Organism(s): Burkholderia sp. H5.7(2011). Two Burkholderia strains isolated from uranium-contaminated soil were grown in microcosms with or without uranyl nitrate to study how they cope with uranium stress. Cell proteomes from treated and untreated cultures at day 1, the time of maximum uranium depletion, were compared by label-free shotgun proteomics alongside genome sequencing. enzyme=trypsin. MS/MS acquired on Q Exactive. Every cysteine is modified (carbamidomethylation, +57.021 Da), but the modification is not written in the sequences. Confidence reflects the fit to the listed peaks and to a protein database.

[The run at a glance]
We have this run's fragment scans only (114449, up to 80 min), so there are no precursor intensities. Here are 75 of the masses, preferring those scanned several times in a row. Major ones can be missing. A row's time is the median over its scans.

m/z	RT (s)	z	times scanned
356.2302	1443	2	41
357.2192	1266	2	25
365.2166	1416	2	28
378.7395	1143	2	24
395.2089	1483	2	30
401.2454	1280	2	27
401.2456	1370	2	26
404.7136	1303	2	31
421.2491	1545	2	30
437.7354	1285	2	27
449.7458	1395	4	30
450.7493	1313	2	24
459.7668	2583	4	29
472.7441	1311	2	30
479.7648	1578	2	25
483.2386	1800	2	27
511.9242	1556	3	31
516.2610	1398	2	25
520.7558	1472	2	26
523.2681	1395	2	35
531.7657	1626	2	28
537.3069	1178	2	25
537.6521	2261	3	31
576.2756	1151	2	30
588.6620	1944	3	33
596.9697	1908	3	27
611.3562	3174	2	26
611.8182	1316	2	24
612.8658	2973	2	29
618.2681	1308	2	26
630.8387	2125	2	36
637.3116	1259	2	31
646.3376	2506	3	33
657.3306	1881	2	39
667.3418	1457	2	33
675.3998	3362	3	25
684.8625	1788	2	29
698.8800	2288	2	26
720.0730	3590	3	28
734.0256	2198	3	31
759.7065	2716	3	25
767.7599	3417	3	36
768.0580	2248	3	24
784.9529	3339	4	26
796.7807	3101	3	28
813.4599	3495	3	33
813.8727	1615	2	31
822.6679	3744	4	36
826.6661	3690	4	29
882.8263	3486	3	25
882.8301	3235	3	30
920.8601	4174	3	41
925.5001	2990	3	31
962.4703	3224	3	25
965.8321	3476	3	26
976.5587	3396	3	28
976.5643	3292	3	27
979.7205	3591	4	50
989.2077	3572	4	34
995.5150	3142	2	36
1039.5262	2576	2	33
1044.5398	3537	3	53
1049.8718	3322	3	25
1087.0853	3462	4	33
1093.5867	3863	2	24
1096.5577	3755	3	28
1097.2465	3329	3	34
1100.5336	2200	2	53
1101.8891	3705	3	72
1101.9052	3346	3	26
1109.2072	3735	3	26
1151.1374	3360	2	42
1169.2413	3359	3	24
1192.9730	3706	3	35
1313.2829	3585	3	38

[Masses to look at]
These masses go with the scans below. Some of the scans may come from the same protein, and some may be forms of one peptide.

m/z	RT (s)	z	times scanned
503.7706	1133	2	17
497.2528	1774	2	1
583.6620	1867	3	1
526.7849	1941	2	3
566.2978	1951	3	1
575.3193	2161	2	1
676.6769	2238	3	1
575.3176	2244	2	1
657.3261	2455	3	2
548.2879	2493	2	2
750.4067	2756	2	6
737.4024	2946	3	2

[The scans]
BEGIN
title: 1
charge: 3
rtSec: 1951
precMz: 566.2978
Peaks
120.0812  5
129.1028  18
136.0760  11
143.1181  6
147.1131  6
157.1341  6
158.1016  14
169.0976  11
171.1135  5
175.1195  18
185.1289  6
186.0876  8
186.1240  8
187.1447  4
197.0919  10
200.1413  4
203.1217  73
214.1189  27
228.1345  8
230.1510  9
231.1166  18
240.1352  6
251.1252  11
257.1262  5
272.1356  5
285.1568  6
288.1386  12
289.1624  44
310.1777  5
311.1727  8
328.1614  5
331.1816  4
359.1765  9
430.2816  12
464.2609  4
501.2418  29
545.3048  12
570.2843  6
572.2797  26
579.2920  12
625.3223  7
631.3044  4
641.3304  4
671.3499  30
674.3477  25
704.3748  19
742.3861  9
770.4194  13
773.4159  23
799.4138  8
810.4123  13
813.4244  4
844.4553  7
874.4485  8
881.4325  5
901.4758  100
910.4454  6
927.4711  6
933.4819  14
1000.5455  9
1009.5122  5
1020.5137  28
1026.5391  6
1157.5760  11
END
Match: VNAAALHSYVVAPDNR - 99%
Fragment matches: 136.0760 [Y immonium] | 143.1181 [int. VA-CO] | 157.1341 [int. AL-CO] | 169.0976 [int. AP] | 171.1135 [int. VA] | 175.1195 [y1] | 185.1289 [int. AL] | 186.0876 [int. NA] | 186.1240 [a2] | 197.0919 [b2-NH3] | 214.1189 [b2] | 251.1252 [y4 2+] | 257.1262 [int. NAA] | 272.1356 [y2-NH3] | 285.1568 [b3] | 289.1624 [y2] | 328.1614 [int. NAAA] | 501.2418 [y4] | 570.2843 [y10-H2O 2+] | 572.2797 [y5] | 579.2920 [y10 2+] | 671.3499 [y6] | 742.3861 [y14 2+] | 770.4194 [y7] | 799.4138 [y15 2+] | 910.4454 [b9-NH3] | 927.4711 [b9] | 933.4819 [y8] | 1009.5122 [b10-NH3] | 1020.5137 [y9] | 1026.5391 [b10] | 1157.5760 [y10]

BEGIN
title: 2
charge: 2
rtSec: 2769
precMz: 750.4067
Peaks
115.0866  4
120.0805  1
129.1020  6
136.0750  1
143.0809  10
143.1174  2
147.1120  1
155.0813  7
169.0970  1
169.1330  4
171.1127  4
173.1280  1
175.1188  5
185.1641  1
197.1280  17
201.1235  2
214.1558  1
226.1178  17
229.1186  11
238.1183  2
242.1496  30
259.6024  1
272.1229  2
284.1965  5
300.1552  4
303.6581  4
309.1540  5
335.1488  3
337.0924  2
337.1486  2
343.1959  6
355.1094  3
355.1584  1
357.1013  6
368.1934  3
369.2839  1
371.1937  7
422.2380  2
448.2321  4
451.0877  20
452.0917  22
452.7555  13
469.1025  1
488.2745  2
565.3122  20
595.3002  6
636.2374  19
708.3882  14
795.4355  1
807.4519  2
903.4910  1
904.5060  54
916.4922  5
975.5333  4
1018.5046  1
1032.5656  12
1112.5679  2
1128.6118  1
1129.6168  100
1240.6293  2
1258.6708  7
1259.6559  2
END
Match: AAVEPGAPVLFLCR - 99%
Fragment matches: 115.0866 [a2] | 120.0805 [F immonium] | 143.0809 [b2] | 143.1174 [int. AV-CO] | 155.0813 [int. PG] | 169.0970 [int. AP] | 169.1330 [int. PV-CO] | 171.1127 [int. AV] | 175.1188 [y1] | 197.1280 [int. PV] | 201.1235 [int. VE-CO] | 214.1558 [a3] | 226.1178 [int. PGA] | 229.1186 [int. VE] | 242.1496 [b3] | 300.1552 [int. AVE] | 335.1488 [y2] | 343.1959 [a4] | 355.1584 [int. EPGA] | 371.1937 [b4] | 422.2380 [int. PGAPV] | 448.2321 [y3] | 452.7555 [y7 2+] | 488.2745 [y8 2+] | 565.3122 [y10 2+] | 595.3002 [y4] | 708.3882 [y5] | 807.4519 [y6] | 904.5060 [y7] | 975.5333 [y8] | 1032.5656 [y9] | 1129.6168 [y10] | 1258.6708 [y11]

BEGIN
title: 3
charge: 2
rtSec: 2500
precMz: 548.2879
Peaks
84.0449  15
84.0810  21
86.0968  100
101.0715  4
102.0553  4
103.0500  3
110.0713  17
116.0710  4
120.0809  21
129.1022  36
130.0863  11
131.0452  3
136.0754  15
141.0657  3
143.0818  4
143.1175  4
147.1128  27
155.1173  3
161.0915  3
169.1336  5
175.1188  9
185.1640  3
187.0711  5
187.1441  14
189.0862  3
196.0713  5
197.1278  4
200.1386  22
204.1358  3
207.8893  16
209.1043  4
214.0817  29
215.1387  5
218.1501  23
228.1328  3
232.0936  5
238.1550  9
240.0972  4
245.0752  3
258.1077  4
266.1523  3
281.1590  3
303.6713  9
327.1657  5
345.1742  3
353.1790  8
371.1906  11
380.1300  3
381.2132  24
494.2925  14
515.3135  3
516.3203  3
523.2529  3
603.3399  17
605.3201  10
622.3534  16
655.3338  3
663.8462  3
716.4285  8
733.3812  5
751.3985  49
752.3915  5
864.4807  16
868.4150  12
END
Match: [+43.0058]-STLEQLYAK - 85%
Fragment matches: 84.0449 [E-H2O immonium] | 84.0810 [K-NH3 immonium] | 86.0968 [L/I immonium] | 101.0715 [Q immonium] | 102.0553 [E immonium] | 103.0500 [a1] | 129.1022 [y1-H2O] | 130.0863 [y1-NH3] | 131.0452 [b1] | 136.0754 [Y immonium] | 147.1128 [y1] | 187.1441 [int. TL-CO] | 197.1278 [int. TL-H2O] | 200.1386 [y2-H2O] | 214.0817 [b2-H2O] | 215.1387 [int. TL] | 218.1501 [y2] | 232.0936 [b2] | 240.0972 [int. EQ-H2O] | 258.1077 [int. EQ] | 327.1657 [b3-H2O] | 345.1742 [b3] | 353.1790 [int. LEQ-H2O] | 371.1906 [int. LEQ] | 381.2132 [y3] | 494.2925 [y4] | 622.3534 [y5] | 733.3812 [y6-H2O] | 751.3985 [y6] | 864.4807 [y7]

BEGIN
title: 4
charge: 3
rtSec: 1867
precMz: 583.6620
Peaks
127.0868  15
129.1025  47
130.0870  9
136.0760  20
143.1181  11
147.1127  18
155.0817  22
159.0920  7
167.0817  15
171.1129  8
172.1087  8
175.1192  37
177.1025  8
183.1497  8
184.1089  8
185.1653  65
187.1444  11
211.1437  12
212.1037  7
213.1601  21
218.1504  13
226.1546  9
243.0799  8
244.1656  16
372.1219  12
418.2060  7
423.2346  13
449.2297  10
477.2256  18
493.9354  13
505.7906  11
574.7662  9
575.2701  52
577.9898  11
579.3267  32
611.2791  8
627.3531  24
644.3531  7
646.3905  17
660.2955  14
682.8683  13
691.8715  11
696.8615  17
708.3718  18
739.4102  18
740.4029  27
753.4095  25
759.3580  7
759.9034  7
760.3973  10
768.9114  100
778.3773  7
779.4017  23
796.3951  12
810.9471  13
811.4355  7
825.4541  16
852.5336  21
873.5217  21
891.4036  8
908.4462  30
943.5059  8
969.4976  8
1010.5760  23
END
Match: VLGPEGSVHNITELKR - 99%
Fragment matches: 127.0868 [int. GP-CO] | 143.1181 [int. LG-CO] | 155.0817 [int. GP] | 171.1129 [int. LG] | 175.1192 [y1] | 185.1653 [a2] | 213.1601 [b2] | 493.9354 [y13 3+] | 505.7906 [y8 2+] | 577.9898 [precursor-NH3 3+] | 627.3531 [y11 2+] | 646.3905 [y5] | 682.8683 [y12-H2O 2+] | 691.8715 [y12 2+] | 740.4029 [y13 2+] | 759.9034 [y14-H2O 2+] | 760.3973 [y14-NH3 2+] | 768.9114 [y14 2+] | 825.4541 [y15 2+] | 873.5217 [y7] | 1010.5760 [y8]
Probably co-isolated: QMEAEGVTFR, charge 2, m/z 584.28; its peaks: 423.2346 [y3] | 579.3267 [y5] | 708.3718 [y6] | 779.4017 [y7] | 908.4462 [y8]

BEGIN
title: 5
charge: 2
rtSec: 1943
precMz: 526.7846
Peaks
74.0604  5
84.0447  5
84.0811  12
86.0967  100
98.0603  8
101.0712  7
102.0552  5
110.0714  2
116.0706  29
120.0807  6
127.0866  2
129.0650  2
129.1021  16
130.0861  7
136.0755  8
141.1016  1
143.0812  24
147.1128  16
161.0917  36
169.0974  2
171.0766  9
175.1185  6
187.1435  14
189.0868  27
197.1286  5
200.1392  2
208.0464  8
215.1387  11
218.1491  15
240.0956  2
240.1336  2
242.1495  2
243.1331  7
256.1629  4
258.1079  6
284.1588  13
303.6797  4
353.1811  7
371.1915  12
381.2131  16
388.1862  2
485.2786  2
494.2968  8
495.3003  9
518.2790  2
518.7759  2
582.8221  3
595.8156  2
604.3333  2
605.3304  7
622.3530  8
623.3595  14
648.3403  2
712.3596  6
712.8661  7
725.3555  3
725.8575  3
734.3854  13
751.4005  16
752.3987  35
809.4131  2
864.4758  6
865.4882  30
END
Against scan 3, this peptide measures about 43.01 Da lighter. Shared peaks include that scan's y1, y2, y3, y4, y5, y6 and y7. Shifted by that mass: that scan's b2 to 189.0868.
Match: STLEQLYAK - 99%
Fragment matches: 74.0604 [T immonium] | 84.0447 [E-H2O immonium] | 84.0811 [K-NH3 immonium] | 86.0967 [L/I immonium] | 101.0712 [Q immonium] | 102.0552 [E immonium] | 129.1021 [y1-H2O] | 130.0861 [y1-NH3] | 136.0755 [Y immonium] | 147.1128 [y1] | 161.0917 [a2] | 171.0766 [b2-H2O] | 187.1435 [int. TL-CO] | 189.0868 [b2] | 197.1286 [int. TL-H2O] | 200.1392 [y2-H2O] | 215.1387 [int. TL] | 218.1491 [y2] | 240.0956 [int. EQ-H2O] | 242.1495 [int. QL] | 243.1331 [int. LE] | 258.1079 [int. EQ] | 284.1588 [b3-H2O] | 353.1811 [int. LEQ-H2O] | 371.1915 [int. LEQ] | 381.2131 [y3] | 494.2968 [y4] | 605.3304 [y5-NH3] | 622.3530 [y5] | 751.4005 [y6] | 864.4758 [y7]

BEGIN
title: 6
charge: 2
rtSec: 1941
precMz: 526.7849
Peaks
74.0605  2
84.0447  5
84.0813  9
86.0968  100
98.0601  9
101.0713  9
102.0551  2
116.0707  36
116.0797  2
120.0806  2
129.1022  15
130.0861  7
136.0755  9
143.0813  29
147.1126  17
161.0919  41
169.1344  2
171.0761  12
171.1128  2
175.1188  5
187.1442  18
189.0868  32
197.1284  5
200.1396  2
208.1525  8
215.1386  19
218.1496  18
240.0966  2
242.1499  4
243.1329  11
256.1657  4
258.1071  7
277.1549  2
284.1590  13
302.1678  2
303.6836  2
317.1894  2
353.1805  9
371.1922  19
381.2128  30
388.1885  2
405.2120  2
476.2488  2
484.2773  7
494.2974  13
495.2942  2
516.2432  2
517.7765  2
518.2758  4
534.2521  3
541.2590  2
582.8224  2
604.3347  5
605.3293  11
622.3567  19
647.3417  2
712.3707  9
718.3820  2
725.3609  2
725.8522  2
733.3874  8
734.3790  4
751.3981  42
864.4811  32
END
The same precursor as scan 5 and at about the same time. The peaks in common include that scan's b2, y1, y2, y3, y4, y5, y6 and y7.
Match: STLEQLYAK - 99%
Fragment matches: 74.0605 [T immonium] | 84.0447 [E-H2O immonium] | 84.0813 [K-NH3 immonium] | 86.0968 [L/I immonium] | 101.0713 [Q immonium] | 102.0551 [E immonium] | 129.1022 [y1-H2O] | 130.0861 [y1-NH3] | 136.0755 [Y immonium] | 147.1126 [y1] | 161.0919 [a2] | 171.0761 [b2-H2O] | 187.1442 [int. TL-CO] | 189.0868 [b2] | 197.1284 [int. TL-H2O] | 200.1396 [y2-H2O] | 215.1386 [int. TL] | 218.1496 [y2] | 240.0966 [int. EQ-H2O] | 242.1499 [int. QL] | 243.1329 [int. LE] | 258.1071 [int. EQ] | 277.1549 [int. LY] | 284.1590 [b3-H2O] | 302.1678 [b3] | 353.1805 [int. LEQ-H2O] | 371.1922 [int. LEQ] | 381.2128 [y3] | 405.2120 [int. QLY] | 476.2488 [int. QLYA] | 484.2773 [int. LEQL] | 494.2974 [y4] | 517.7765 [precursor-H2O 2+] | 518.2758 [precursor-NH3 2+] | 534.2521 [int. EQLY] | 541.2590 [b5-H2O] | 605.3293 [y5-NH3] | 622.3567 [y5] | 733.3874 [y6-H2O] | 751.3981 [y6] | 864.4811 [y7]

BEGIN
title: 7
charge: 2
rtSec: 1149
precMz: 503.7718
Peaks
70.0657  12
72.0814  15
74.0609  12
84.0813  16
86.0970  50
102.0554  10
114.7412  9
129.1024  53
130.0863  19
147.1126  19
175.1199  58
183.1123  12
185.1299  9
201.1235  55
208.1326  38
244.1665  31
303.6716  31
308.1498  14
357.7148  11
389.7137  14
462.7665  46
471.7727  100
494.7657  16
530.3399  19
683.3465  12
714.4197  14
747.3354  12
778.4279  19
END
Match: unassigned

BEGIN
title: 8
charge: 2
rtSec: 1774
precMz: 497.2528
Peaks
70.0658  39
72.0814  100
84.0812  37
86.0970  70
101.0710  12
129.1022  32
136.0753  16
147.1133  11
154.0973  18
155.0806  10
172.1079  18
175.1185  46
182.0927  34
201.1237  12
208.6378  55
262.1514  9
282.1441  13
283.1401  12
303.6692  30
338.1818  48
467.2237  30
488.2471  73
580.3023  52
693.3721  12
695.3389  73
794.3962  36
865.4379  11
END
Match: QAVDLEYR - 99%
Fragment matches: 72.0814 [V immonium] | 86.0970 [L/I immonium] | 101.0710 [a1] | 136.0753 [Y immonium] | 172.1079 [a2] | 175.1185 [y1] | 182.0927 [b2-H2O] | 282.1441 [b3-NH3] | 338.1818 [y2] | 467.2237 [y3] | 488.2471 [precursor-H2O 2+] | 580.3023 [y4] | 695.3389 [y5] | 794.3962 [y6] | 865.4379 [y7]

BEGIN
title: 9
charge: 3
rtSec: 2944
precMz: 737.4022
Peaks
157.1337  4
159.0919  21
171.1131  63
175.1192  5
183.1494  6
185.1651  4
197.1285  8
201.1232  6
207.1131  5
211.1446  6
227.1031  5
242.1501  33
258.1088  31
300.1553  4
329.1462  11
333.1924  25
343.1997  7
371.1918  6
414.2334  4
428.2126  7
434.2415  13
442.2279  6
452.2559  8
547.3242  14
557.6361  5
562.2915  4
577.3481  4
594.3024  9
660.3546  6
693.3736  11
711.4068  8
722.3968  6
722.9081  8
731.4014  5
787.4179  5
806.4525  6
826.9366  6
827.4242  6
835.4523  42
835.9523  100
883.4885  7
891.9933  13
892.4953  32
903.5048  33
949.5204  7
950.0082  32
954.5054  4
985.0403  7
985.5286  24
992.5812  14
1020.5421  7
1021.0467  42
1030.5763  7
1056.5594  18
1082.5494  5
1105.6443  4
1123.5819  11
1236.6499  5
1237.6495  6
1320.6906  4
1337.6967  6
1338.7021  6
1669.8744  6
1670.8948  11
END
Match: no peptide assigned

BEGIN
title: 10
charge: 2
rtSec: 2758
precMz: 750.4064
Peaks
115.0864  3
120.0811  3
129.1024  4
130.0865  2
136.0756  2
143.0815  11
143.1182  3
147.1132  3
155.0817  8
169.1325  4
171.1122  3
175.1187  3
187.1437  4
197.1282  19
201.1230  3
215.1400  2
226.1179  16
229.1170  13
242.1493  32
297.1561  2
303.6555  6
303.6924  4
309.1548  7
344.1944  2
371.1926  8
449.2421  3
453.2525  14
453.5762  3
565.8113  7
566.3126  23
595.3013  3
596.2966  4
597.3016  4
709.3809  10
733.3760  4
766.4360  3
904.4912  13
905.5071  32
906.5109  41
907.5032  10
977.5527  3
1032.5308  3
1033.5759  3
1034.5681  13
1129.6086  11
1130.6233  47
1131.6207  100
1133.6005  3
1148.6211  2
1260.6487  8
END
Same precursor as scan 2 and at about the same time. Shared peaks include that scan's b2, b3, b4, y1, y4 and y10.
Match: AAVEPGAPVLFLCR - 90%
Fragment matches: 115.0864 [a2] | 120.0811 [F immonium] | 143.0815 [b2] | 175.1187 [y1] | 226.1179 [int. PGA] | 242.1493 [b3] | 371.1926 [b4] | 595.3013 [y4] | 596.2966 [b7] | 905.5071 [b10] | 1034.5681 [b11-H2O] | 1129.6086 [y10]

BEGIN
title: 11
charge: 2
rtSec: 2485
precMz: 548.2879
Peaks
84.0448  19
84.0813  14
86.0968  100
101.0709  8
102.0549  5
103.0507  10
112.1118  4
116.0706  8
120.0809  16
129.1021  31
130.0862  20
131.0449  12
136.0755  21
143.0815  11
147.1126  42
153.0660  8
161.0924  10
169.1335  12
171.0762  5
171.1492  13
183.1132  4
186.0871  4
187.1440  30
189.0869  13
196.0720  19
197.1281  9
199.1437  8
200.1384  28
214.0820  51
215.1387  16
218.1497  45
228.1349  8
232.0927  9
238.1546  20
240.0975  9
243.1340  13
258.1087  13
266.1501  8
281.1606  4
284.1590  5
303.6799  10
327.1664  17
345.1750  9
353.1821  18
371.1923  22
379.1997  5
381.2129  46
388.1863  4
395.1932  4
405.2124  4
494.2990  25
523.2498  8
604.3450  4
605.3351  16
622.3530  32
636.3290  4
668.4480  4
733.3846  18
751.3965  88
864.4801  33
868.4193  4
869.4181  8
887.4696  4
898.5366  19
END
Same precursor as scan 3 and at about the same time. The peaks in common include scan 3's b3, y1, y2, y3, y4, y5, y6 and y7.
Match: [+43.0058]-STLEQLYAK - 90%
Fragment matches: 84.0448 [E-H2O immonium] | 84.0813 [K-NH3 immonium] | 86.0968 [L/I immonium] | 101.0709 [Q immonium] | 102.0549 [E immonium] | 103.0507 [a1] | 129.1021 [y1-H2O] | 130.0862 [y1-NH3] | 131.0449 [b1] | 136.0755 [Y immonium] | 147.1126 [y1] | 187.1440 [int. TL-CO] | 197.1281 [int. TL-H2O] | 200.1384 [y2-H2O] | 214.0820 [b2-H2O] | 215.1387 [int. TL] | 218.1497 [y2] | 232.0927 [b2] | 240.0975 [int. EQ-H2O] | 243.1340 [int. LE] | 258.1087 [int. EQ] | 327.1664 [b3-H2O] | 345.1750 [b3] | 353.1821 [int. LEQ-H2O] | 371.1923 [int. LEQ] | 381.2129 [y3] | 405.2124 [int. QLY] | 494.2990 [y4] | 622.3530 [y5] | 733.3846 [y6-H2O] | 751.3965 [y6] | 864.4801 [y7]

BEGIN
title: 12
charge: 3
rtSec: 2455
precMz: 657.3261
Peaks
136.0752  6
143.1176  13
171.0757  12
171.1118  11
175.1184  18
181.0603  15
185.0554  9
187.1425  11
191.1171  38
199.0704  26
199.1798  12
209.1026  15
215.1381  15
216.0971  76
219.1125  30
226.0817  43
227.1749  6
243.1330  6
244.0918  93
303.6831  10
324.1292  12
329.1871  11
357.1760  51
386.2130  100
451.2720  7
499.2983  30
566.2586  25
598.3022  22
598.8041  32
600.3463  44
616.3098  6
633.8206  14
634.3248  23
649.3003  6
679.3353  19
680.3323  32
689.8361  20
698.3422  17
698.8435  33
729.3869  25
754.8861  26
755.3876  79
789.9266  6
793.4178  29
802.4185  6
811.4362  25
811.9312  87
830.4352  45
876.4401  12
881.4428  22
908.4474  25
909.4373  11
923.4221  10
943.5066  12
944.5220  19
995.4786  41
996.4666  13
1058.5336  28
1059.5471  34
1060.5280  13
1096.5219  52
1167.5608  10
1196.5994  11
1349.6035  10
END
Match: no reliable match
Part of the spectrum fits: FATSDLNDLYR, charge 2, m/z 657.82; its peaks: 175.1184 [y1] | 219.1125 [b2] | 680.3323 [y5] | 793.4178 [y6] | 908.4474 [y7] | 995.4786 [y8] | 1096.5219 [y9] | 1167.5608 [y10]

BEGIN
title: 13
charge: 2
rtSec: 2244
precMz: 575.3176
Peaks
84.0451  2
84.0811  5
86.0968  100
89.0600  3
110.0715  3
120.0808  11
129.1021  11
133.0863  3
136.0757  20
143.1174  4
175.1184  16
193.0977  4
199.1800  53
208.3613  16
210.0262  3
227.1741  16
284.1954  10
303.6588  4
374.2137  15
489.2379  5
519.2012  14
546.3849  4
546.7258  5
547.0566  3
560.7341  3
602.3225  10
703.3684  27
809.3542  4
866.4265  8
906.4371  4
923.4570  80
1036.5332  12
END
Match: ILGYTLDAQR - 99%
Fragment matches: 84.0451 [Q-NH3 immonium] | 86.0968 [L/I immonium] | 136.0757 [Y immonium] | 175.1184 [y1] | 199.1800 [a2] | 227.1741 [b2] | 284.1954 [b3] | 374.2137 [y3] | 489.2379 [y4] | 602.3225 [y5] | 703.3684 [y6] | 866.4265 [y7] | 906.4371 [y8-NH3] | 923.4570 [y8] | 1036.5332 [y9]

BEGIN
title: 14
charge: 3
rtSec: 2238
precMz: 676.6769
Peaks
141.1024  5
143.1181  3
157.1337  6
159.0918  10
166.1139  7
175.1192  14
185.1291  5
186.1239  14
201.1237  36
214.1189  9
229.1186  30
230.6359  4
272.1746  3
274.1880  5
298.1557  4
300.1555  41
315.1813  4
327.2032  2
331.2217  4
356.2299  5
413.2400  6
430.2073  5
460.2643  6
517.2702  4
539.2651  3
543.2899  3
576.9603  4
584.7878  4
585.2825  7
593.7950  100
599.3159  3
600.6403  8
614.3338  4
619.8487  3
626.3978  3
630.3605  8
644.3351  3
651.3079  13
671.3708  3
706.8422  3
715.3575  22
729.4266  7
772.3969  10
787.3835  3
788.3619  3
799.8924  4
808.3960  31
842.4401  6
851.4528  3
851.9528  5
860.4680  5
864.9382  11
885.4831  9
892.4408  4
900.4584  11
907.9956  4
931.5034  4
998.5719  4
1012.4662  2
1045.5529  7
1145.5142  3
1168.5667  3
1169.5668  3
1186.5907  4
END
Match: DIALWKDPNGLTEDERR - 99%
Fragment matches: 157.1337 [int. IA-CO] | 159.0918 [W immonium] | 166.1139 [y2 2+] | 175.1192 [y1] | 185.1291 [int. IA] | 201.1237 [a2] | 229.1186 [b2] | 230.6359 [y3 2+] | 300.1555 [b3] | 315.1813 [int. WK] | 331.2217 [y2] | 413.2400 [b4] | 430.2073 [int. WKD] | 460.2643 [y3] | 543.2899 [int. LWKD] | 576.9603 [y14 3+] | 584.7878 [y10-H2O 2+] | 585.2825 [y10-NH3 2+] | 593.7950 [y10 2+] | 599.3159 [b5] | 600.6403 [y15 3+] | 651.3079 [y11 2+] | 706.8422 [y12-NH3 2+] | 715.3575 [y12 2+] | 788.3619 [y6-NH3] | 808.3960 [y13 2+] | 842.4401 [b7] | 864.9382 [y14 2+] | 900.4584 [y15 2+] | 1168.5667 [y10-H2O] | 1169.5668 [y10-NH3] | 1186.5907 [y10]
Probably co-isolated: NVLKEGDKVNAMVINIDR, charge 3, m/z 676.70; its peaks: 214.1189 [b2] | 327.2032 [b3] | 517.2702 [y4] | 630.3605 [y5] | 729.4266 [y6] | 860.4680 [y7] | 931.5034 [y8] | 1045.5529 [y9]

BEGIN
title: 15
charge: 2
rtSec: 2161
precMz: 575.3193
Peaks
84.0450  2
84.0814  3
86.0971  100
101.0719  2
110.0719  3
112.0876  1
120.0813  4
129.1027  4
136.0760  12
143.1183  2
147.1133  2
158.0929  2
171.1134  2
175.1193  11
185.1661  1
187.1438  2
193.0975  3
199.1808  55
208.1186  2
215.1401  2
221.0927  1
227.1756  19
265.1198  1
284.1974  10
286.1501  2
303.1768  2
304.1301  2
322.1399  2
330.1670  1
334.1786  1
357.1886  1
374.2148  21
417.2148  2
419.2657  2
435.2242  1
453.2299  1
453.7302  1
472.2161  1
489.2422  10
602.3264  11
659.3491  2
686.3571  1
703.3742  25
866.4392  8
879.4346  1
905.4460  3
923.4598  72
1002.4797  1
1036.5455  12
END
The same precursor as scan 13. The peaks in common include that scan's y1, y3, y4, y5, y6, y7, y8 and y9.
Match: ILGYTLDAQR - 99%
Fragment matches: 84.0450 [Q-NH3 immonium] | 86.0971 [L/I immonium] | 101.0719 [Q immonium] | 112.0876 [R-NH3 immonium] | 136.0760 [Y immonium] | 143.1183 [int. LG-CO] | 158.0929 [y1-NH3] | 171.1134 [int. LG] | 175.1193 [y1] | 187.1438 [int. TL-CO] | 193.0975 [int. GY-CO] | 199.1808 [a2] | 215.1401 [int. TL] | 221.0927 [int. GY] | 227.1756 [b2] | 265.1198 [int. YT] | 284.1974 [b3] | 286.1501 [y2-NH3] | 303.1768 [y2] | 304.1301 [int. GYT-H2O] | 322.1399 [int. GYT] | 330.1670 [int. TLD] | 334.1786 [int. LGY] | 357.1886 [y3-NH3] | 374.2148 [y3] | 435.2242 [int. LGYT] | 453.2299 [y8-H2O 2+] | 453.7302 [y8-H2O 2+ isotope] | 472.2161 [y4-NH3] | 489.2422 [y4] | 602.3264 [y5] | 703.3742 [y6] | 866.4392 [y7] | 905.4460 [y8-H2O] | 923.4598 [y8] | 1036.5455 [y9]

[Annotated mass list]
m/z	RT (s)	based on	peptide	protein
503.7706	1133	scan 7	unknown	-
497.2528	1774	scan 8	QAVDLEYR	Ribonucleoside-diphosphate reductase subunit beta (A0A103QNP9)
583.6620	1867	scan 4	VLGPEGSVHNITELKR	3-dehydroquinate synthase (A0AAW3MUD8)
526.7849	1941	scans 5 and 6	STLEQLYAK	Sulfurtransferase (A0ABD4EC19)
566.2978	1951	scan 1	VNAAALHSYVVAPDNR	3-dehydroquinate synthase (A0AAW3MUD8)
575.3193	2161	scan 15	ILGYTLDAQR	3-dehydroquinate synthase (A0AAW3MUD8)
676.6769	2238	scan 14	DIALWKDPNGLTEDERR	Ribonucleoside-diphosphate reductase subunit beta (A0A103QNP9)
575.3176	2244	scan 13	ILGYTLDAQR	3-dehydroquinate synthase (A0AAW3MUD8)
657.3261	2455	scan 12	unknown	-
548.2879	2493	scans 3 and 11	[+43.0058]-STLEQLYAK	Sulfurtransferase (A0ABD4EC19)
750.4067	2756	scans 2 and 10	AAVEPGAPVLFLCR	Sulfurtransferase (A0ABD4EC19)
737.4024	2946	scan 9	unknown	-

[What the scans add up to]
- Scans 1, 4, 13 and 15: 3 peptides of 3-dehydroquinate synthase (WJ96_12410, A0AAW3MUD8, Burkholderia ubonensis). These scans cover residues 248-263, 325-340 and 344-353 of its 366 residues.
- Scans 2, 3, 5, 6, 10 and 11: 2 peptides of Sulfurtransferase (WJ68_32940, A0ABD4EC19, Burkholderia ubonensis). These scans cover residues 2-10 and 88-101 of its 154 residues.
- Scans 8 and 14: 2 peptides of Ribonucleoside-diphosphate reductase subunit beta (WJ33_08810, A0A103QNP9, Burkholderia ubonensis). These scans cover residues 115-131 and 318-325 of its 403 residues.